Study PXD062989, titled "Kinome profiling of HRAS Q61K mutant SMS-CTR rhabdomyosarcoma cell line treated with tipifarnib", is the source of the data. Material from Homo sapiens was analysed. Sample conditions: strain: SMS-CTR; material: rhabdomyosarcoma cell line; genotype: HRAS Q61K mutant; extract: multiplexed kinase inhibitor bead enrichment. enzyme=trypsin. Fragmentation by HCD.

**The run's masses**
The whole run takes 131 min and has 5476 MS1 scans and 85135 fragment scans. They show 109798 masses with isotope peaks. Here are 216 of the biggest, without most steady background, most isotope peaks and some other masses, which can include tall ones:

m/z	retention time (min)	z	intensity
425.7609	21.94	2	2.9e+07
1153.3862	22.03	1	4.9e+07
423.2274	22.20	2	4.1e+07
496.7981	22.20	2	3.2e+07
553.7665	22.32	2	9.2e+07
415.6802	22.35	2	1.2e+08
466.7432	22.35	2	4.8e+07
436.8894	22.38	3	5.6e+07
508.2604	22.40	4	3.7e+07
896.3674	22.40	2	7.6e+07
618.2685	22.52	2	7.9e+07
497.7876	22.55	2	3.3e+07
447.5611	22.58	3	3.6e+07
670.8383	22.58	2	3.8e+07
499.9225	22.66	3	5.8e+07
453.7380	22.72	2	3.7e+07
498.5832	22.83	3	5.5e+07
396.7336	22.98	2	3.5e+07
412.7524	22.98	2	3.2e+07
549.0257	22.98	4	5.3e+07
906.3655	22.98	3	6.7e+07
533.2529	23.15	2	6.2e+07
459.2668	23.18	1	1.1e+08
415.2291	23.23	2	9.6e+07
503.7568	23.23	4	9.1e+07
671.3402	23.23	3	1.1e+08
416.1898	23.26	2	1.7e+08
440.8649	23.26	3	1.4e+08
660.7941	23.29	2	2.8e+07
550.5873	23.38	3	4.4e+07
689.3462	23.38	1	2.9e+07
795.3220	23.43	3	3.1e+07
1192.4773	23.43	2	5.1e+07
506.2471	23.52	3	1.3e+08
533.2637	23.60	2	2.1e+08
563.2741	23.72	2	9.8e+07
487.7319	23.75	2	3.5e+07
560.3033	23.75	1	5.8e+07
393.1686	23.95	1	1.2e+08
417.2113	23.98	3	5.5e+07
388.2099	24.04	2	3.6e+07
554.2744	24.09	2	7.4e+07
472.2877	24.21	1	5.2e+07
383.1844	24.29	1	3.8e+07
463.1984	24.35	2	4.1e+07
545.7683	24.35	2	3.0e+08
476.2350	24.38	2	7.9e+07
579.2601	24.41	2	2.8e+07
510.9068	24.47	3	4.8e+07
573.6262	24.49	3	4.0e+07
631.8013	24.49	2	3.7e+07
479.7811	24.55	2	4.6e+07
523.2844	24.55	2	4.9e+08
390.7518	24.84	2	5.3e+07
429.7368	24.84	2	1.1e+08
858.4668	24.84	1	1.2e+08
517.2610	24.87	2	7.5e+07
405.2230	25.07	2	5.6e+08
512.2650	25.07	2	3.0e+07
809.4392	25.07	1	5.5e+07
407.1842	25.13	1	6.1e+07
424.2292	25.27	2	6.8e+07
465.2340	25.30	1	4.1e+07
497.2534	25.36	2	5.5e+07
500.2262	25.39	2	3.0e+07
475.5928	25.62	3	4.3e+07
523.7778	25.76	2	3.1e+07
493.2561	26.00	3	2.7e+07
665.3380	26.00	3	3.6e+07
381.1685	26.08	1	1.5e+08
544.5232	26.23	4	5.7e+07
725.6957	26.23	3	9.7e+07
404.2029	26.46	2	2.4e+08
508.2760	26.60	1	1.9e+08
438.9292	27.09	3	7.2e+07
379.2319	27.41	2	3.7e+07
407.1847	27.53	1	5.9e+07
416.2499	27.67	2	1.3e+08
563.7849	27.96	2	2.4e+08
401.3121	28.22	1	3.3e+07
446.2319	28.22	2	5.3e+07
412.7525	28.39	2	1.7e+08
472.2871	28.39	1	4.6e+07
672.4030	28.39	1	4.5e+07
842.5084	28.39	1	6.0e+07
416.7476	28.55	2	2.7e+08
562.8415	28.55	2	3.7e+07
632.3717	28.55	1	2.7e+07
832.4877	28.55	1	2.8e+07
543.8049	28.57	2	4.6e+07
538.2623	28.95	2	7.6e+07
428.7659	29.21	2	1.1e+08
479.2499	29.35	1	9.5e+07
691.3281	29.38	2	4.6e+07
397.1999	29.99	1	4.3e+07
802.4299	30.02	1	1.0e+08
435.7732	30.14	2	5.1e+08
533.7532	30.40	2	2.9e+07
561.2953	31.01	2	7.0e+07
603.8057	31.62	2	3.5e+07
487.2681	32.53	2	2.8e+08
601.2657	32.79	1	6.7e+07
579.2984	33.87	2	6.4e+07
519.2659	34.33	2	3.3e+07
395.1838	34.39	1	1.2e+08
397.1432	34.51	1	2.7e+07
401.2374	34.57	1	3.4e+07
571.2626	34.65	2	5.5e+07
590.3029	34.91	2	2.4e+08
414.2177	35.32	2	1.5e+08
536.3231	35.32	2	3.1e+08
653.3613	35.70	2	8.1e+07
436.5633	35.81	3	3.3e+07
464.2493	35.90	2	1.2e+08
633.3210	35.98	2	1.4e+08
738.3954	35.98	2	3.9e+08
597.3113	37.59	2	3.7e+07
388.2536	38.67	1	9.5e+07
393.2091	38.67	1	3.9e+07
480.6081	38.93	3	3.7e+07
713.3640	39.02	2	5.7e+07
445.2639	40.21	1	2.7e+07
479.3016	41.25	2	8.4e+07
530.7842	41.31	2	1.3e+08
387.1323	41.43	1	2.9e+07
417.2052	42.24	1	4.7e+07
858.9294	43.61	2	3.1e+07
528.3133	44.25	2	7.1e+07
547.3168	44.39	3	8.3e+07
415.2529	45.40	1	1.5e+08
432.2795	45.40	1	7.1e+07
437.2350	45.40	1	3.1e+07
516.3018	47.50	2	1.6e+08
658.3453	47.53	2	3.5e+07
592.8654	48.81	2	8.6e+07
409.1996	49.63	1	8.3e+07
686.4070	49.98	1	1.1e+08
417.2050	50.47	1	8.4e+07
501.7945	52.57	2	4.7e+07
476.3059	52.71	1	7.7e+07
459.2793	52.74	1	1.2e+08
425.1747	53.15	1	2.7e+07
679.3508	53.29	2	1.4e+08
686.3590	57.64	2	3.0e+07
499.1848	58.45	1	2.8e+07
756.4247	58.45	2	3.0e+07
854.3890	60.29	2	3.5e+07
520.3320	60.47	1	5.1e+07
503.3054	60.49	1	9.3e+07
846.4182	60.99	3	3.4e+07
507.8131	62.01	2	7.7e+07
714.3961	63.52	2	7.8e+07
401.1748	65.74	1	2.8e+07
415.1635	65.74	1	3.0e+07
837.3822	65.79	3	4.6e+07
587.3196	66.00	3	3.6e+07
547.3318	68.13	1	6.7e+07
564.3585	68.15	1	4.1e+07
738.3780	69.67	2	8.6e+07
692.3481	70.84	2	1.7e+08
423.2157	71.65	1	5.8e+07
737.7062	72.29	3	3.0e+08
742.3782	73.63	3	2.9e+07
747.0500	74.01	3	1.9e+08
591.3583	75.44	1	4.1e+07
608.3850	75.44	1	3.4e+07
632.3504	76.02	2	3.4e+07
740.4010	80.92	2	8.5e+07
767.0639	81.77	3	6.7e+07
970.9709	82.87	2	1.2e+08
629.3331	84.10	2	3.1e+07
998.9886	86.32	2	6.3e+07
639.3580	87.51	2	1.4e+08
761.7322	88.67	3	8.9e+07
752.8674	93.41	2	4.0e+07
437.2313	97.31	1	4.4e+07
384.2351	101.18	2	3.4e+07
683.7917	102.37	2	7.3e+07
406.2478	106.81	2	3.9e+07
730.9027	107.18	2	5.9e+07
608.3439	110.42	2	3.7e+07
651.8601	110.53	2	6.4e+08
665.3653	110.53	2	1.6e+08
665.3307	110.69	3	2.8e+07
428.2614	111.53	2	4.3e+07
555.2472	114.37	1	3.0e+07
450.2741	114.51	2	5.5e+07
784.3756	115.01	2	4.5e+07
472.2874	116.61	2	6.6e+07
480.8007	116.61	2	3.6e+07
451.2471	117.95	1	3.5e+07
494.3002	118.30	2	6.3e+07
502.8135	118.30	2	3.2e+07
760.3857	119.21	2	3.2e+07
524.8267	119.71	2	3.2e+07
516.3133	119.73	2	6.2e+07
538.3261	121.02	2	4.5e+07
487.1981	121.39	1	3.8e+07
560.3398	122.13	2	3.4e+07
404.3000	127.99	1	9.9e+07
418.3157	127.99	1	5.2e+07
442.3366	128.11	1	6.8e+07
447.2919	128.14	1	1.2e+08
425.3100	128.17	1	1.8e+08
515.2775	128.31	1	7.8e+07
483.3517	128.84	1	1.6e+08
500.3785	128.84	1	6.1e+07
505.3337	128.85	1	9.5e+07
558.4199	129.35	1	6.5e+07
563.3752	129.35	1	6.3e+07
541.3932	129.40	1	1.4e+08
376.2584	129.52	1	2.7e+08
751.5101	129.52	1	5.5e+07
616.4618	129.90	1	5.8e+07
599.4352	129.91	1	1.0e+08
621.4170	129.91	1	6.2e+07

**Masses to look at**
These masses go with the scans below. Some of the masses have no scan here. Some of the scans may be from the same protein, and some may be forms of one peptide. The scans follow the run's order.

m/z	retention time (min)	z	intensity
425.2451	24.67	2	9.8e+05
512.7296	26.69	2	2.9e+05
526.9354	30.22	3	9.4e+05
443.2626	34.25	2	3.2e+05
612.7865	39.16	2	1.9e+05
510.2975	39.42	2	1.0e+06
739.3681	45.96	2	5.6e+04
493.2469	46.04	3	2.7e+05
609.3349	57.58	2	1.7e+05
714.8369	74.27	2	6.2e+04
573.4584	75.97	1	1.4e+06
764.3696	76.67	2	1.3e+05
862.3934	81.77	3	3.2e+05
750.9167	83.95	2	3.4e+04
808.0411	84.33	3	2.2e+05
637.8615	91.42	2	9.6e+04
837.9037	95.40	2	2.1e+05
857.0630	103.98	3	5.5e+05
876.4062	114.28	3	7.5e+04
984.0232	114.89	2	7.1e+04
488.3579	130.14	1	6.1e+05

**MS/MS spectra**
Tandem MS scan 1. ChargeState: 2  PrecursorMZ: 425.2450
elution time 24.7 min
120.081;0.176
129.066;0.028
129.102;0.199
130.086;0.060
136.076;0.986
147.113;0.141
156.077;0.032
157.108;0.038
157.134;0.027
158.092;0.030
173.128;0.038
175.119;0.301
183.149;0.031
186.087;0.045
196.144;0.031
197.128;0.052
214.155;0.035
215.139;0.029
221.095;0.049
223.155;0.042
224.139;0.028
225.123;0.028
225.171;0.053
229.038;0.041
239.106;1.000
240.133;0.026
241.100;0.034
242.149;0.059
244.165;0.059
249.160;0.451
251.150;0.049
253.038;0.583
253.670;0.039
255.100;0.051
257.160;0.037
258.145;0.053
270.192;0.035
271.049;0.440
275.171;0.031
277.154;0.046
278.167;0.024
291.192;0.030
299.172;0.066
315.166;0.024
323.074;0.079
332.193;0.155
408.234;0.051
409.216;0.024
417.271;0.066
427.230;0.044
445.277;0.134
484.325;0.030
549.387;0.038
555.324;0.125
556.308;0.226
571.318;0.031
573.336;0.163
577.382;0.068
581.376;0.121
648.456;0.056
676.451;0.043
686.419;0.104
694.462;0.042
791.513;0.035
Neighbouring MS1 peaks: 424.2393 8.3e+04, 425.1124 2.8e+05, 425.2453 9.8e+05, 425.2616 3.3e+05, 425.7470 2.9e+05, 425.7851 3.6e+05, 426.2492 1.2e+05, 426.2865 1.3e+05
Annotation:
147.113  y1
275.171  y2
332.193  y3
445.277  y4
573.336  y5
686.419  y6
277.154  b2
129.102  y1-H2O
130.086  y1-NH3
257.160  y2-H2O
258.145  y2-NH3
315.166  y3-NH3
556.308  y5-NH3
249.160  a2
299.172  int(QLG)
427.230  int(QLGQ)
136.076  imm(Y)
Possible peptides:
#1 YIQLGQK (almost certain)
From: Aldehyde dehydrogenase X, mitochondrial (ALDH1B1, P30837)

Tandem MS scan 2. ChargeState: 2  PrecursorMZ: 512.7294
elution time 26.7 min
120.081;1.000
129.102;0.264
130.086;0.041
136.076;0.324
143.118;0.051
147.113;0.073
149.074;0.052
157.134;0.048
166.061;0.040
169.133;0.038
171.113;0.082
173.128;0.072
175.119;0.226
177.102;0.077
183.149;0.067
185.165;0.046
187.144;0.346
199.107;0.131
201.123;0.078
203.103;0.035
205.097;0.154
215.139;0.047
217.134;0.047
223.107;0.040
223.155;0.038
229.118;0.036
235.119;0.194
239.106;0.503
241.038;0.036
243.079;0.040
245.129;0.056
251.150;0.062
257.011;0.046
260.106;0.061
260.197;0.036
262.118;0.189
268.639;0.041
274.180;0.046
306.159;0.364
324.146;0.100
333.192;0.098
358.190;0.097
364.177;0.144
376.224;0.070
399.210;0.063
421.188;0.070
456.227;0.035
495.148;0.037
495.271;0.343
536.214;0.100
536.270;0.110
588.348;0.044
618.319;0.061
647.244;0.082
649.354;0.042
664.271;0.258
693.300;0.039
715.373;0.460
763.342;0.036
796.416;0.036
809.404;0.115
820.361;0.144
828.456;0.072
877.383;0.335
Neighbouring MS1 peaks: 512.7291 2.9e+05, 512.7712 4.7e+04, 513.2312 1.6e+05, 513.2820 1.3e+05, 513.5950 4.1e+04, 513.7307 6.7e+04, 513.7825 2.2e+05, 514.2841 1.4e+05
Annotation:
175.119  y1
306.159  y2
421.188  y3
536.214  y4
664.271  y5
763.342  y6
820.361  y7
877.383  y8
205.097  b2
262.118  b3
647.244  y5-NH3
177.102  a2
120.081  imm(F)
Possible peptides:
#1 FGGVQDDMR (almost certain)
From: Aldehyde dehydrogenase X, mitochondrial (ALDH1B1, P30837)

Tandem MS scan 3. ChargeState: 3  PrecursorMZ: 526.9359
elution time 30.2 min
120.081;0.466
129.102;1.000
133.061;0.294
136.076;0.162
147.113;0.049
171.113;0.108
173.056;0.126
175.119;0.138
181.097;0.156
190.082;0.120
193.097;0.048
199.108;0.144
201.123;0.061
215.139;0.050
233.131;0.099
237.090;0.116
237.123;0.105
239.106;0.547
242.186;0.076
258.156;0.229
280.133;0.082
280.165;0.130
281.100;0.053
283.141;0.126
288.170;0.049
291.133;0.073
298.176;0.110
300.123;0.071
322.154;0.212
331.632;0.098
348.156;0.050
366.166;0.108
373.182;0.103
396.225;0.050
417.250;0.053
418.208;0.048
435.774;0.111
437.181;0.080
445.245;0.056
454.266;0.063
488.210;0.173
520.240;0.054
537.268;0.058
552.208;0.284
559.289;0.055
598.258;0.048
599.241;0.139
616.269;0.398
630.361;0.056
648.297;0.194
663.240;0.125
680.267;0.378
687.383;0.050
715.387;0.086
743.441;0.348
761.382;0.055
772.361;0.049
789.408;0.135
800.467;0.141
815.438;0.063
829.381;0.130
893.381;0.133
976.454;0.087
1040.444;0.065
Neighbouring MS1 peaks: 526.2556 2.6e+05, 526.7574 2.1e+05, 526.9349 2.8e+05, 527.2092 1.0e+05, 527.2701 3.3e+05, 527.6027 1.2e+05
Annotation:
175.119  y1
322.154  y2
437.181  y3
552.208  y4
680.267  y5
893.381  y8
1040.444  y9
242.186  b2
743.441  b7
800.467  b8
258.156  y2-CH4SO
373.182  y3-CH4SO
488.210  y4-CH4SO
616.269  y5-CH4SO
663.240  y5-NH3
331.632  y5-H2O++
772.361  y7-CH4SO
829.381  y8-CH4SO
976.454  y9-CH4SO
280.165  int(PTV-H2O)
298.176  int(PTV)
445.245  int(PTVF)
559.289  int(PTVFGG)
120.081  imm(F)
Possible peptides:
#1 IKPTVFGGVQDDM[Oxidation]R (almost certain)
From: Aldehyde dehydrogenase X, mitochondrial (ALDH1B1, P30837)

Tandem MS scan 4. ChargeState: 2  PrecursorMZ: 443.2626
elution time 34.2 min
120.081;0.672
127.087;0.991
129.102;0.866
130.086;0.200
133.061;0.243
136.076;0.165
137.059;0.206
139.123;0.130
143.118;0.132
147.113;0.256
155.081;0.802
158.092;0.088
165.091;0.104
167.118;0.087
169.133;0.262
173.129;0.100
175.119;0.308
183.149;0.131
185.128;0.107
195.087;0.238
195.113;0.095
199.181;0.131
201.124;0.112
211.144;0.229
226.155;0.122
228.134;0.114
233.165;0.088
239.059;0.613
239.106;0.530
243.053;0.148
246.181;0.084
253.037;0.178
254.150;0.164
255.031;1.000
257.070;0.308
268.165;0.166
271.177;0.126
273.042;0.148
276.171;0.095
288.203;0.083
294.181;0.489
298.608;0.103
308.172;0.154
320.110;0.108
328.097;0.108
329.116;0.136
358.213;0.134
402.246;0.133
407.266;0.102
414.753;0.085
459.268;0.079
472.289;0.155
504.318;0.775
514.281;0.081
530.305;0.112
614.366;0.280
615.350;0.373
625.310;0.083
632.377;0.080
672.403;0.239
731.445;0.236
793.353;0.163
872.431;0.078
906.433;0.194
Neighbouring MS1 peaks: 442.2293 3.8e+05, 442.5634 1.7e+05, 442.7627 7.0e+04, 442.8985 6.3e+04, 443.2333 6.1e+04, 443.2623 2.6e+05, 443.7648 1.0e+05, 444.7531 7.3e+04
Annotation:
147.113  y1
294.181  y2
407.266  y3
504.318  y4
632.377  y5
731.445  y6
414.753  y7++
155.081  b2
254.150  b3
129.102  y1-H2O
130.086  y1-NH3
276.171  y2-H2O
615.350  y5-NH3
127.087  a2
226.155  a3
358.213  int(PLF)
120.081  imm(F)
Possible peptides:
#1 GPVQPLFK (almost certain)
From: Aldehyde dehydrogenase X, mitochondrial (ALDH1B1, P30837)

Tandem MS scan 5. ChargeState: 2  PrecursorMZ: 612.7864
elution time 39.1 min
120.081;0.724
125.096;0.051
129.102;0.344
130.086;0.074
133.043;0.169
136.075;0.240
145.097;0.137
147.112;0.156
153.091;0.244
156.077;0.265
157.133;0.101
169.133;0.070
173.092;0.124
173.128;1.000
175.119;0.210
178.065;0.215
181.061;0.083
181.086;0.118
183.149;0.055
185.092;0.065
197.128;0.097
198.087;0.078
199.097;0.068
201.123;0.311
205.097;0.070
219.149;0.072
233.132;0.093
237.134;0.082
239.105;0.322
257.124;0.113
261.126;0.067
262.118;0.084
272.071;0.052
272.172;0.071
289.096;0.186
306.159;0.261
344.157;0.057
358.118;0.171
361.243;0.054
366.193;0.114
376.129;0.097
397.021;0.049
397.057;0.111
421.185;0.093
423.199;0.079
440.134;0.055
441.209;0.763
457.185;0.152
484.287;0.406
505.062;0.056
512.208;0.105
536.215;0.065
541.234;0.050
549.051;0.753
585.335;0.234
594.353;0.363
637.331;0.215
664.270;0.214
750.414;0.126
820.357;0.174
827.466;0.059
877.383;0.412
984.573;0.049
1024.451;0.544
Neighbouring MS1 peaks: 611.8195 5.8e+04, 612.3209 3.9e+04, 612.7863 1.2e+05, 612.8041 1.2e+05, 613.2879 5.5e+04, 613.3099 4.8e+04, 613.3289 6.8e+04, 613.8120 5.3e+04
Compared with scan 2, the neutral mass is about 200.11 Da heavier. The peaks in common include that scan's y1, y2, y3, y4, y5, y7 and y8.
Annotation:
175.119  y1
306.159  y2
421.185  y3
536.215  y4
664.270  y5
820.357  y7
877.383  y8
1024.451  y9
201.123  b2
173.128  a2
262.118  int(FGG)
120.081  imm(F)
Possible peptides:
#1 TVFGGVQDDMR (almost certain)
From: Aldehyde dehydrogenase X, mitochondrial (ALDH1B1, P30837)

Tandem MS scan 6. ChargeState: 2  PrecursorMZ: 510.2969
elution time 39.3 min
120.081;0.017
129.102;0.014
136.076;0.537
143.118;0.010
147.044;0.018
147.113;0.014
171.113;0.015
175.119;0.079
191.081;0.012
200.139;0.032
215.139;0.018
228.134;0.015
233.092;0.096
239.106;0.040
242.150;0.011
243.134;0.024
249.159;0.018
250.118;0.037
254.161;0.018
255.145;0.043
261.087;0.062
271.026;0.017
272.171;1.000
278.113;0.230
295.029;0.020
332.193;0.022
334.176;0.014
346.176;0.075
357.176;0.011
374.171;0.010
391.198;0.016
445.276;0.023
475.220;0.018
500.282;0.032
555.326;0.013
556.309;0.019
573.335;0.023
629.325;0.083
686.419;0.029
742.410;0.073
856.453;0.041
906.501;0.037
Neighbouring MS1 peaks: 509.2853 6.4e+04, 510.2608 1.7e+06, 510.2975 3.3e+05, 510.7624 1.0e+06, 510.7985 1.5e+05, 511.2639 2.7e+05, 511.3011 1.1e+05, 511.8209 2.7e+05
Relative to scan 1, the neutral mass is about 170.10 Da heavier. The peaks in common include scan 1's y1, y3, y4, y5 and y6.
Annotation:
147.113  y1
332.193  y3
445.276  y4
573.335  y5
686.419  y6
906.501  y8
171.113  b2
334.176  b3
129.102  y1-H2O
556.309  y5-NH3
856.453  b8-NH3
143.118  a2
136.076  imm(Y)
Possible peptides:
#1 LGYIQLGQK (almost certain)
From: Aldehyde dehydrogenase X, mitochondrial (ALDH1B1, P30837)

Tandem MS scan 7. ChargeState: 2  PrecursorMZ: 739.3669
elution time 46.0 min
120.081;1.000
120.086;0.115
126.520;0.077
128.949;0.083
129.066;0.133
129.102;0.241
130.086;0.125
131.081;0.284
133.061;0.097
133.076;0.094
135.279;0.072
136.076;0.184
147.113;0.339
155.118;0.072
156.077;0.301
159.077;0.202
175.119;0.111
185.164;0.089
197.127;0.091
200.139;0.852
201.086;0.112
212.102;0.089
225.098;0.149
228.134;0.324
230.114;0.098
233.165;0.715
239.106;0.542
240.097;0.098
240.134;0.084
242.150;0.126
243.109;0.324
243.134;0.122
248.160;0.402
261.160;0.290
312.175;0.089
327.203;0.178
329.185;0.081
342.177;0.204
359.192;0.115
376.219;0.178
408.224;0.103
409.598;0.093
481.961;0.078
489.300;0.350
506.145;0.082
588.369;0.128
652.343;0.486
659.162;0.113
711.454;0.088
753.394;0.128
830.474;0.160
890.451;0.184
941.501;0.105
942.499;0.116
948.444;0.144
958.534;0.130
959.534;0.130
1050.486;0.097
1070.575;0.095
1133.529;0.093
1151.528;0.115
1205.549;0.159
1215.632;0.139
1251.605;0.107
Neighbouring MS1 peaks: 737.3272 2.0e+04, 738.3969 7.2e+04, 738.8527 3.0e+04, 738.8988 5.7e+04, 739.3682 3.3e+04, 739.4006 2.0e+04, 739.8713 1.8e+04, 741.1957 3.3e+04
Annotation:
147.113  y1
408.224  y4
652.343  y6
753.394  y7
890.451  y8
1050.486  y9
1151.528  y10
228.134  b2
327.203  b3
129.102  y1-H2O
130.086  y1-NH3
1133.529  y10-H2O
200.139  a2
120.081  imm(F)
Possible peptides:
#1 NIVTC[Carbamidomethyl]HTPFGGFK (almost certain)
From: Aldehyde dehydrogenase X, mitochondrial (ALDH1B1, P30837)

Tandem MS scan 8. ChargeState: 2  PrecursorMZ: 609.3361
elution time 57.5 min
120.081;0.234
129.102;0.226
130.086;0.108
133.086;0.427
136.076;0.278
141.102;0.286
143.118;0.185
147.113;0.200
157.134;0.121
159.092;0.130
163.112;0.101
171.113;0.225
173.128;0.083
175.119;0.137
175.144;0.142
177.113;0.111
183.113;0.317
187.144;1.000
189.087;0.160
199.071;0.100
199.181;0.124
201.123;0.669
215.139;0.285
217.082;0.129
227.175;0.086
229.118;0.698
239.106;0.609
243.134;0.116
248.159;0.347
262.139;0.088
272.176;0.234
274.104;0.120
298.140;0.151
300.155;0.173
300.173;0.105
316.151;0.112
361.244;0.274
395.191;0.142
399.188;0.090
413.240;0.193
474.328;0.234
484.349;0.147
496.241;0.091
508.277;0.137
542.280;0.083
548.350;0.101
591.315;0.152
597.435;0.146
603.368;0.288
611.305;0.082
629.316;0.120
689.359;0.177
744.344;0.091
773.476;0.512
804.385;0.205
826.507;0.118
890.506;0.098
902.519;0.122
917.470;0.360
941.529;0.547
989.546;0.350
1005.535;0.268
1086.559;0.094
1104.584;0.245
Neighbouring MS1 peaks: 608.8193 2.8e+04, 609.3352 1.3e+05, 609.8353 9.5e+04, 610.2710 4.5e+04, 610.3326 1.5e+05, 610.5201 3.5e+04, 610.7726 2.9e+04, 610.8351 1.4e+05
Annotation:
147.113  y1
248.159  y2
361.244  y3
474.328  y4
603.368  y5
773.476  y7
902.519  y8
989.546  y9
1104.584  y10
229.118  b2
316.151  b3
744.344  b7
129.102  y1-H2O
130.086  y1-NH3
1086.559  y10-H2O
298.140  b3-H2O
201.123  a2
274.104  int(SEG)
300.155  int(EGI)
413.240  int(GIEL)
Possible peptides:
#1 LDSEGIELITK (almost certain)
From: Cyclin-dependent kinase 17 (CDK17, Q00537)

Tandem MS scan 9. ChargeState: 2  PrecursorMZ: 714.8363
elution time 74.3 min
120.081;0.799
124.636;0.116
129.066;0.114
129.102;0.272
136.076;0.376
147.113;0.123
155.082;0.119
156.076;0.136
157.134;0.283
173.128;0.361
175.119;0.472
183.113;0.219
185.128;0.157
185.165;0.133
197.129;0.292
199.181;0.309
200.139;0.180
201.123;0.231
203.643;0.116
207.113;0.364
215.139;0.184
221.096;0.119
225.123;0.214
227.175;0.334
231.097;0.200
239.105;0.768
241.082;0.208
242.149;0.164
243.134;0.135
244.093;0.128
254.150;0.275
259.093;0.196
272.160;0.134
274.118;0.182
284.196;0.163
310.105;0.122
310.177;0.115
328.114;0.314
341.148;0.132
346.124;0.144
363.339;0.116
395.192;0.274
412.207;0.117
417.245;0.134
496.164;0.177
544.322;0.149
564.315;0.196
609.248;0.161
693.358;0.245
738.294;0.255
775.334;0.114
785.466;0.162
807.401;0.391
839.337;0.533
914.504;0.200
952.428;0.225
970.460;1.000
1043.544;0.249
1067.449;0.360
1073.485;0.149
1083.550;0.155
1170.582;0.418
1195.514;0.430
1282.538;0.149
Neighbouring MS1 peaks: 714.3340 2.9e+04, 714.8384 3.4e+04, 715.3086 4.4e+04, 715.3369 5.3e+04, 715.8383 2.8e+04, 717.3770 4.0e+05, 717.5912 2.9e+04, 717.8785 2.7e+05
Annotation:
175.119  y1
417.245  y3
564.315  y4
693.358  y5
807.401  y6
970.460  y7
1083.550  y8
1170.582  y9
259.093  b2
346.124  b3
241.082  b2-H2O
328.114  b3-H2O
231.097  a2
120.081  imm(F)
136.076  imm(Y)
Possible peptides:
#1 EESIYNEFLER (almost certain)
From: Aldehyde dehydrogenase X, mitochondrial (ALDH1B1, P30837)

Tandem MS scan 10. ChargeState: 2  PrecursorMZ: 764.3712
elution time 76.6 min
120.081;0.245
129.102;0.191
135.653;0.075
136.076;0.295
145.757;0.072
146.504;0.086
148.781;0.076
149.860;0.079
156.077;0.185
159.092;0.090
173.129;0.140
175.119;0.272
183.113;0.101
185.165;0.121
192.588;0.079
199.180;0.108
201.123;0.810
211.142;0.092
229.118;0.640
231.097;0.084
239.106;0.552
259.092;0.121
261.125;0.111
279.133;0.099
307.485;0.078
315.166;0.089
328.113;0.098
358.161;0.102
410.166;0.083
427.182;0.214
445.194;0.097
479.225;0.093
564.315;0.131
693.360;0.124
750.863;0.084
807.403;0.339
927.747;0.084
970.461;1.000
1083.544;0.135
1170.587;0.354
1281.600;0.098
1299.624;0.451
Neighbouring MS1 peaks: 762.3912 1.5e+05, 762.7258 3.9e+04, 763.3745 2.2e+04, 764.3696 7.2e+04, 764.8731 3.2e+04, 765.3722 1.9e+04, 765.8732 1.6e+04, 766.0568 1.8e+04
Compared with scan 9, the neutral mass is about 99.07 Da heavier. Recurring here: scan 9's y1, y4, y5, y6, y7, y8 and y9. Moved by the same mass: that scan's b2 to 358.161 (b3 here), b3 to 445.194 (b4 here).
Annotation:
175.119  y1
564.315  y4
693.360  y5
807.403  y6
970.461  y7
1083.544  y8
1170.587  y9
1299.624  y10
229.118  b2
358.161  b3
445.194  b4
1281.600  y10-H2O
427.182  b4-H2O
201.123  a2
231.097  int(EE-CO)
259.092  int(EE)
120.081  imm(F)
136.076  imm(Y)
Possible peptides:
#1 VEESIYNEFLER (almost certain)
From: Aldehyde dehydrogenase X, mitochondrial (ALDH1B1, P30837)

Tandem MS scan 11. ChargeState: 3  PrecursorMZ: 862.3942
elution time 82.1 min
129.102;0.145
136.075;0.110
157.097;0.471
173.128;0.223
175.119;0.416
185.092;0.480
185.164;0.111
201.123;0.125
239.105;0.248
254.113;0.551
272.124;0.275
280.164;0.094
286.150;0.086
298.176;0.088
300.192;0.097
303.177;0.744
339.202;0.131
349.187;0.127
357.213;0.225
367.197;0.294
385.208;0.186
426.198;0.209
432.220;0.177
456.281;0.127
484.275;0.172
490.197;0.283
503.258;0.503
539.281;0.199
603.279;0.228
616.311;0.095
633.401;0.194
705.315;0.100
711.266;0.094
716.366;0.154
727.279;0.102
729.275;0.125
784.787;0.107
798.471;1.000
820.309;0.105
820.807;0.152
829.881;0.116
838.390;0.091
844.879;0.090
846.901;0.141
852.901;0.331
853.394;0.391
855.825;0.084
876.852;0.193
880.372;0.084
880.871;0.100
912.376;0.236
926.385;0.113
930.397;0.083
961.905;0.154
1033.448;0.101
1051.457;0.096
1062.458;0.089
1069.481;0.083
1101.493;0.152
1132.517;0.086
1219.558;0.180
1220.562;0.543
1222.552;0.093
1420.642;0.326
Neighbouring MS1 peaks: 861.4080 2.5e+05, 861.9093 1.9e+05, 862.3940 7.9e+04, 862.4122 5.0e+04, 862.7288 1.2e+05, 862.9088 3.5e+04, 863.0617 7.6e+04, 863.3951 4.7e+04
Annotation:
616.311  y5
1033.448  y8
1132.517  y9
1051.457  y18++
185.092  b2
272.124  b3
385.208  b4
484.275  b5
254.113  b3-H2O
367.197  b4-H2O
157.097  a2
357.213  a4
456.281  a5
280.164  int(PSI-H2O)
298.176  int(PSI)
300.192  int(SIV)
Possible peptides:
#1 SPSIVLADADM[Oxidation]EHAVEQC[Carbamidomethyl]HEALF (highly likely)
From: Aldehyde dehydrogenase X, mitochondrial (ALDH1B1, P30837)

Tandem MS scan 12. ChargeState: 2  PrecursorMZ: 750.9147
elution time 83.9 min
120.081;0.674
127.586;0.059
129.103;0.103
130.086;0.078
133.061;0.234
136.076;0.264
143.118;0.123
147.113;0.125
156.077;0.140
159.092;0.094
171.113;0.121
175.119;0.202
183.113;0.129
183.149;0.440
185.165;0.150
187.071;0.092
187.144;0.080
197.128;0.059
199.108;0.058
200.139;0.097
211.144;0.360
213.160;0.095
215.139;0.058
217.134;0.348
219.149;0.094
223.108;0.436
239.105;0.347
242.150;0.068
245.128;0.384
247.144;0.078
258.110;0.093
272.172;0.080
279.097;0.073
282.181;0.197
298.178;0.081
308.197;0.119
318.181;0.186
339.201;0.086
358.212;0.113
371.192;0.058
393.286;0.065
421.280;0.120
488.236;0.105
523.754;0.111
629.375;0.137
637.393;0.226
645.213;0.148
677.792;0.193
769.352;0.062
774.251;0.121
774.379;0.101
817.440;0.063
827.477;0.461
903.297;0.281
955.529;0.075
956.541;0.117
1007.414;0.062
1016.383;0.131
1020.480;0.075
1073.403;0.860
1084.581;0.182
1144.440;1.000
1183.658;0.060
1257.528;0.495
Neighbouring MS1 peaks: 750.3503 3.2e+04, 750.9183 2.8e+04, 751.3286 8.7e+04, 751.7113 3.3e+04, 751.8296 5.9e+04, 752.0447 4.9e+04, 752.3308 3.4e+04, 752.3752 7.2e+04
Annotation:
175.119  y1
272.172  y2
629.375  y5
827.477  y7
955.529  y8
1084.581  y9
1183.658  y10
171.113  b2
318.181  b3
143.118  a2
120.081  imm(F)
Possible peptides:
#1 AVFVEQPTPFLPR (almost certain)
From: Multifunctional procollagen lysine hydroxylase and glycosyltransferase LH3 (PLOD3, O60568)

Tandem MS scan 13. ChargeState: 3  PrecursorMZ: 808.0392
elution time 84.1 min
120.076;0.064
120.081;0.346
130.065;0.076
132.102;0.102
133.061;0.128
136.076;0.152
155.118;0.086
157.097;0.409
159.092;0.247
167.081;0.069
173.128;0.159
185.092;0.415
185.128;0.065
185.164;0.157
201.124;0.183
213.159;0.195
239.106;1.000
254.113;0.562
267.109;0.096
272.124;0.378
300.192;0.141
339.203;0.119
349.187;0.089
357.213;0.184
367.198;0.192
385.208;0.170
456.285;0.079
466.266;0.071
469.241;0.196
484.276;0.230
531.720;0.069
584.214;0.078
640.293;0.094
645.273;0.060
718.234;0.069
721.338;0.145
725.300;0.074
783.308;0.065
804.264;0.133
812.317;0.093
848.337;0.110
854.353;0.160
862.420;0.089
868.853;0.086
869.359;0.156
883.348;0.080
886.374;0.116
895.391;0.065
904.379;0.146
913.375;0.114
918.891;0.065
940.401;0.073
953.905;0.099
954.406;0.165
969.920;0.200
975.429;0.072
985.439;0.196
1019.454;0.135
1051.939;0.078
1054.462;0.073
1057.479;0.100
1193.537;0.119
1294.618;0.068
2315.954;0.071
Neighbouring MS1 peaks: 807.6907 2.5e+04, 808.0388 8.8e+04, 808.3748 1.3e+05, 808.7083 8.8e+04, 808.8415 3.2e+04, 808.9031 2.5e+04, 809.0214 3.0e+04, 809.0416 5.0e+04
Compared with scan 11, the neutral mass is about 163.06 Da lighter. Recurring here: scan 11's b2, b3, b4 and b5. Moved by the same mass, divided by the ion's charge: scan 11's y18++ to 969.920 (y17++ here).
Annotation:
132.102  y1
469.241  y4
886.374  y7
985.439  y8
1193.537  y10
913.375  y16++
969.920  y17++
1019.454  y18++
185.092  b2
272.124  b3
385.208  b4
484.276  b5
185.128  y2-H2O
868.853  y15-H2O++
904.379  y16-H2O++
167.081  b2-H2O
254.113  b3-H2O
367.198  b4-H2O
466.266  b5-H2O
157.097  a2
357.213  a4
456.285  a5
173.128  int(SI-CO)
185.164  int(IV-CO)
201.124  int(SI)
213.159  int(IV)
267.109  int(EH)
300.192  int(SIV)
869.359  y15-H2O++ iso1
Possible peptides:
#1 SPSIVLADADMEHAVEQC[Carbamidomethyl]HEAL (highly likely)
From: Aldehyde dehydrogenase X, mitochondrial (ALDH1B1, P30837)

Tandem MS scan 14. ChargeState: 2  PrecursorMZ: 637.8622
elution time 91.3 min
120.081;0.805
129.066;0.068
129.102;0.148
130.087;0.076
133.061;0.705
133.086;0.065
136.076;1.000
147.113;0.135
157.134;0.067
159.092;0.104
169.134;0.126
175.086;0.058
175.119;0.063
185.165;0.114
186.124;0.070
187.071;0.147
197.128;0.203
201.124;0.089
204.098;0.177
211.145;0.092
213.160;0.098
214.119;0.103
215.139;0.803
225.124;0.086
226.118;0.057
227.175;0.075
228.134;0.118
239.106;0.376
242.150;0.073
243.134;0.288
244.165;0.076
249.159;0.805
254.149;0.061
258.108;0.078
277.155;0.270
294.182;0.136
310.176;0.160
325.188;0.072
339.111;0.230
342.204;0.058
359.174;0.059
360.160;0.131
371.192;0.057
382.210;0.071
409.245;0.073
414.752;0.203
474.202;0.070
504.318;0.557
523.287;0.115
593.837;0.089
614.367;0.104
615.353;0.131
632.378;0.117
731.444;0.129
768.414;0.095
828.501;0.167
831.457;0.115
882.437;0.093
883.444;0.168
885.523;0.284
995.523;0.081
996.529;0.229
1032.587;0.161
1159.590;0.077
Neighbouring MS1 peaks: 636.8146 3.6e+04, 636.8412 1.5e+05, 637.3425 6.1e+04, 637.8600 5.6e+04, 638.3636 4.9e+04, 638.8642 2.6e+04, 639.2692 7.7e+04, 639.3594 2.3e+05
Relative to scan 4, this peptide measures about 389.20 Da heavier. Recurring here: scan 4's y1, y2, y4, y5, y6 and y7++.
Annotation:
147.113  y1
294.182  y2
504.318  y4
632.378  y5
731.444  y6
828.501  y7
414.752  y7++
885.523  y8
1032.587  y9
243.134  b2
129.102  y1-H2O
130.087  y1-NH3
277.155  y2-NH3
615.353  y5-NH3
225.124  b2-H2O
215.139  a2
254.149  int(GPV)
325.188  int(PVQ)
382.210  int(GPVQ)
120.081  imm(F)
Possible peptides:
#1 EIFGPVQPLFK (almost certain)
From: Aldehyde dehydrogenase X, mitochondrial (ALDH1B1, P30837)

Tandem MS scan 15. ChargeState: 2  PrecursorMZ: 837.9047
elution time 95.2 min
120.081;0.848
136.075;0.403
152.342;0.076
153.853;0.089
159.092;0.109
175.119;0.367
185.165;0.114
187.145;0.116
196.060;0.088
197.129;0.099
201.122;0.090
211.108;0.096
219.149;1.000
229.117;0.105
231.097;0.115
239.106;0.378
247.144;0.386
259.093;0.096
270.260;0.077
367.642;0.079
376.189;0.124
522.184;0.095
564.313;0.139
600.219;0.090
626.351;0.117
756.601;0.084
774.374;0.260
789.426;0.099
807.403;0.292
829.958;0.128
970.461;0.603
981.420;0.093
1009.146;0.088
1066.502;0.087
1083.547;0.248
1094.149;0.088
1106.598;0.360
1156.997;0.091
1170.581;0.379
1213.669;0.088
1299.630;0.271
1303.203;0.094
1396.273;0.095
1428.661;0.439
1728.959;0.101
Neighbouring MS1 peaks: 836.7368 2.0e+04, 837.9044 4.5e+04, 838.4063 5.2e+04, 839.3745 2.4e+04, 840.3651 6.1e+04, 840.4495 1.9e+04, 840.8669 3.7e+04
Against scan 10, this peptide measures about 147.07 Da heavier. Recurring here: that scan's y1, y4, y6, y7, y8, y9 and y10. Shifted by that mass: that scan's b2 to 376.189 (b3 here).
Annotation:
175.119  y1
564.313  y4
807.403  y6
970.461  y7
1083.547  y8
1170.581  y9
1299.630  y10
1428.661  y11
247.144  b2
376.189  b3
219.149  a2
201.122  int(SI)
211.108  int(VE-H2O)
229.117  int(VE)
231.097  int(EE-CO)
259.093  int(EE)
120.081  imm(F)
136.075  imm(Y)
Possible peptides:
#1 FVEESIYNEFLER (almost certain)
From: Aldehyde dehydrogenase X, mitochondrial (ALDH1B1, P30837)

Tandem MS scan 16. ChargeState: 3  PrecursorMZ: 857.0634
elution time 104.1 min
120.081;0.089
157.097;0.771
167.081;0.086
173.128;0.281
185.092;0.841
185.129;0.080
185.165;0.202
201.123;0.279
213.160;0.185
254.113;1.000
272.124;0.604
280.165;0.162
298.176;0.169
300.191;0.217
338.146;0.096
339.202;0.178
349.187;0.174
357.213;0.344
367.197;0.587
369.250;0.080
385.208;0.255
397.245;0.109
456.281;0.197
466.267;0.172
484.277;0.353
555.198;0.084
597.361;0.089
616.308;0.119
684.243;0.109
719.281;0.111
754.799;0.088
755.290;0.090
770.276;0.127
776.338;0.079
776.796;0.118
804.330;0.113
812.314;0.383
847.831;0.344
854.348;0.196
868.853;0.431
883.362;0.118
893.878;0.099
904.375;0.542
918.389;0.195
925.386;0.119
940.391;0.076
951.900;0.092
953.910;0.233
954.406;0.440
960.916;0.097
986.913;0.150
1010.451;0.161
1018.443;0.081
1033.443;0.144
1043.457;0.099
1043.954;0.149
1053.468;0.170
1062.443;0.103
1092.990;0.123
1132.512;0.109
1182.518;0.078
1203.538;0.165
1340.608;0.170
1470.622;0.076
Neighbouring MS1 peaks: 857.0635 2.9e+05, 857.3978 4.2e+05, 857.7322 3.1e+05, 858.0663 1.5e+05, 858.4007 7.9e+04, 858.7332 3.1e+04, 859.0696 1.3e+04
Against scan 11, this peptide measures about 15.99 Da lighter. The peaks in common include scan 11's b2, b3, b4, b5, y5, y8 and y9. Shifted by that mass, divided by the ion's charge: scan 11's y18++ to 1043.457.
Annotation:
616.308  y5
776.338  y6
1033.443  y8
1132.512  y9
1203.538  y10
1340.608  y11
893.878  y15++
986.913  y17++
1043.457  y18++
1092.990  y19++
185.092  b2
272.124  b3
385.208  b4
484.277  b5
597.361  b6
167.081  b2-H2O
254.113  b3-H2O
367.197  b4-H2O
466.267  b5-H2O
157.097  a2
357.213  a4
456.281  a5
173.128  int(SI-CO)
185.129  int(LA)
185.165  int(IV-CO)
201.123  int(SI)
213.160  int(IV)
280.165  int(PSI-H2O)
298.176  int(PSI)
300.191  int(SIV)
338.146  int(EHA)
397.245  int(PSIV)
555.198  int(EQC[Carbamidomethyl]H)
120.081  imm(F)
1043.954  y18++ iso1
Possible peptides:
#1 SPSIVLADADMEHAVEQC[Carbamidomethyl]HEALF (almost certain)
From: Aldehyde dehydrogenase X, mitochondrial (ALDH1B1, P30837)

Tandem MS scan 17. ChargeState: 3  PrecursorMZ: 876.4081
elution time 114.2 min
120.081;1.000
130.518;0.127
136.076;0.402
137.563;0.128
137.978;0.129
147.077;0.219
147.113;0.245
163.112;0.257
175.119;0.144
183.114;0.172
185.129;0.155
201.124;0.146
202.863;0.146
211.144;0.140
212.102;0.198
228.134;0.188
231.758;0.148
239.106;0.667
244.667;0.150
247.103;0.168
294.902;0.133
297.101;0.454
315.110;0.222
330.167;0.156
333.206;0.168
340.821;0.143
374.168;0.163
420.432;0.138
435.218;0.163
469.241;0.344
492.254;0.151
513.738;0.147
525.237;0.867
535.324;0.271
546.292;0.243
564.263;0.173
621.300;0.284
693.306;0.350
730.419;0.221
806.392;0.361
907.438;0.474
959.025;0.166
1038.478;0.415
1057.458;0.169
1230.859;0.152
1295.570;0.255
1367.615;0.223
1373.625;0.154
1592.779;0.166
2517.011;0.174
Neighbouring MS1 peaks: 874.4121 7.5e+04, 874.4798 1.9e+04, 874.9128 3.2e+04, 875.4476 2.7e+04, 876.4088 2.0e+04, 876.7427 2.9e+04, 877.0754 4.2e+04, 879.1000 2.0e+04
Annotation:
147.113  y1
435.218  y4
564.263  y5
693.306  y6
806.392  y7
907.438  y8
1038.478  y9
1295.570  y11
374.168  b4
469.241  b5-H2O
330.167  int(TID)
Possible peptides:
#1 GSQTIDESLSELAEQMTIEENSSK isolated at M+1 (highly likely)
From: Cyclin-dependent kinase 17 (CDK17, Q00537)

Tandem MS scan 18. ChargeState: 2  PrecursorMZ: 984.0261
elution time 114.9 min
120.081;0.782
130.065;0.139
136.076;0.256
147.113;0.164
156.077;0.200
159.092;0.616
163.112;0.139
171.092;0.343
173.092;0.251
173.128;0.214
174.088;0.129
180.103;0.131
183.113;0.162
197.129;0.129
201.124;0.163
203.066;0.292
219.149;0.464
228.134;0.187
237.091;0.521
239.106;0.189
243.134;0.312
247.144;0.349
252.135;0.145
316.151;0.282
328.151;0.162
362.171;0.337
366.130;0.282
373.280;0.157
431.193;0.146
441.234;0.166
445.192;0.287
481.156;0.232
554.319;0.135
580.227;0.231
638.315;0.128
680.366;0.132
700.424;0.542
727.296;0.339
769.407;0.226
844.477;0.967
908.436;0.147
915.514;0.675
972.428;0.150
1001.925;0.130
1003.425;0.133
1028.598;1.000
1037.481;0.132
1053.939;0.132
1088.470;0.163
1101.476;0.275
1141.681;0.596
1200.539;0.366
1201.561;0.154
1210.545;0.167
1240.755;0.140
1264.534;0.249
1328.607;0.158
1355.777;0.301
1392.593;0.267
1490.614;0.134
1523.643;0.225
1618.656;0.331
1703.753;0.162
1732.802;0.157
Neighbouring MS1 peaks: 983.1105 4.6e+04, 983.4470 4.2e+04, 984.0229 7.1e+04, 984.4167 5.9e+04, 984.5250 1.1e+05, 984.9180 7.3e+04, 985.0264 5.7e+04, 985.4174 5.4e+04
Annotation:
147.113  y1
373.280  y3
700.424  y6
844.477  y8
915.514  y9
1028.598  y10
1141.681  y11
1240.755  y12
1355.777  y13
247.144  b2
362.171  b3
727.296  b6
431.193  b4-H2O
219.149  a2
203.066  int(DS)
243.134  int(EL)
328.151  int(PTE)
366.130  int(DSY)
441.234  int(PTEL)
481.156  int(DSYD)
554.319  int(PTELL)
120.081  imm(F)
136.076  imm(Y)
Possible peptides:
#1 FVDSYDVILAGSPTELLK (almost certain)
From: Multifunctional procollagen lysine hydroxylase and glycosyltransferase LH3 (PLOD3, O60568)

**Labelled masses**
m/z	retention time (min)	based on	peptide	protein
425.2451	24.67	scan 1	YIQLGQK	ALDH1B1
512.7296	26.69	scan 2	FGGVQDDMR	ALDH1B1
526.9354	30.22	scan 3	IKPTVFGGVQDDM[Oxidation]R	ALDH1B1
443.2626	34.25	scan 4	GPVQPLFK	ALDH1B1
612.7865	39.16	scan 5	TVFGGVQDDMR	ALDH1B1
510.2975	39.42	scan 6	LGYIQLGQK	ALDH1B1
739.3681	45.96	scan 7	NIVTC[Carbamidomethyl]HTPFGGFK	ALDH1B1
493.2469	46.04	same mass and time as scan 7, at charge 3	NIVTC[Carbamidomethyl]HTPFGGFK	ALDH1B1
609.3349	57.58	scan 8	LDSEGIELITK	CDK17
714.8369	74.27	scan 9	EESIYNEFLER	ALDH1B1
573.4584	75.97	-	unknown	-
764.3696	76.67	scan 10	VEESIYNEFLER	ALDH1B1
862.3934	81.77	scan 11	SPSIVLADADM[Oxidation]EHAVEQC[Carbamidomethyl]HEALF	ALDH1B1
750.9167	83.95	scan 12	AVFVEQPTPFLPR	PLOD3
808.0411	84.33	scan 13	SPSIVLADADMEHAVEQC[Carbamidomethyl]HEAL	ALDH1B1
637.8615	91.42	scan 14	EIFGPVQPLFK	ALDH1B1
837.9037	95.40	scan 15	FVEESIYNEFLER	ALDH1B1
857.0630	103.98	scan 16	SPSIVLADADMEHAVEQC[Carbamidomethyl]HEALF	ALDH1B1
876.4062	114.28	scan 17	GSQTIDESLSELAEQMTIEENSSK isolated at M+1	CDK17
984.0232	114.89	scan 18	FVDSYDVILAGSPTELLK	PLOD3
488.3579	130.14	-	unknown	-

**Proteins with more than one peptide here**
- Scans 1, 2, 3, 4, 5, 6, 7, 9, 10, 11, 13, 14, 15 and 16: 13 peptides of Aldehyde dehydrogenase X, mitochondrial (ALDH1B1, P30837). These scans cover residues 290-312, 326-338, 371-379, 398-411, 416-426 and 474-486 of its 517 residues.
- Scans 8 and 17: 2 peptides of Cyclin-dependent kinase 17 (CDK17, Q00537). These scans cover residues 14-37 and 442-452 of its 523 residues.
- Scans 12 and 18: 2 peptides of Multifunctional procollagen lysine hydroxylase and glycosyltransferase LH3 (PLOD3, O60568). These scans cover residues 110-127 and 301-313 of its 738 residues.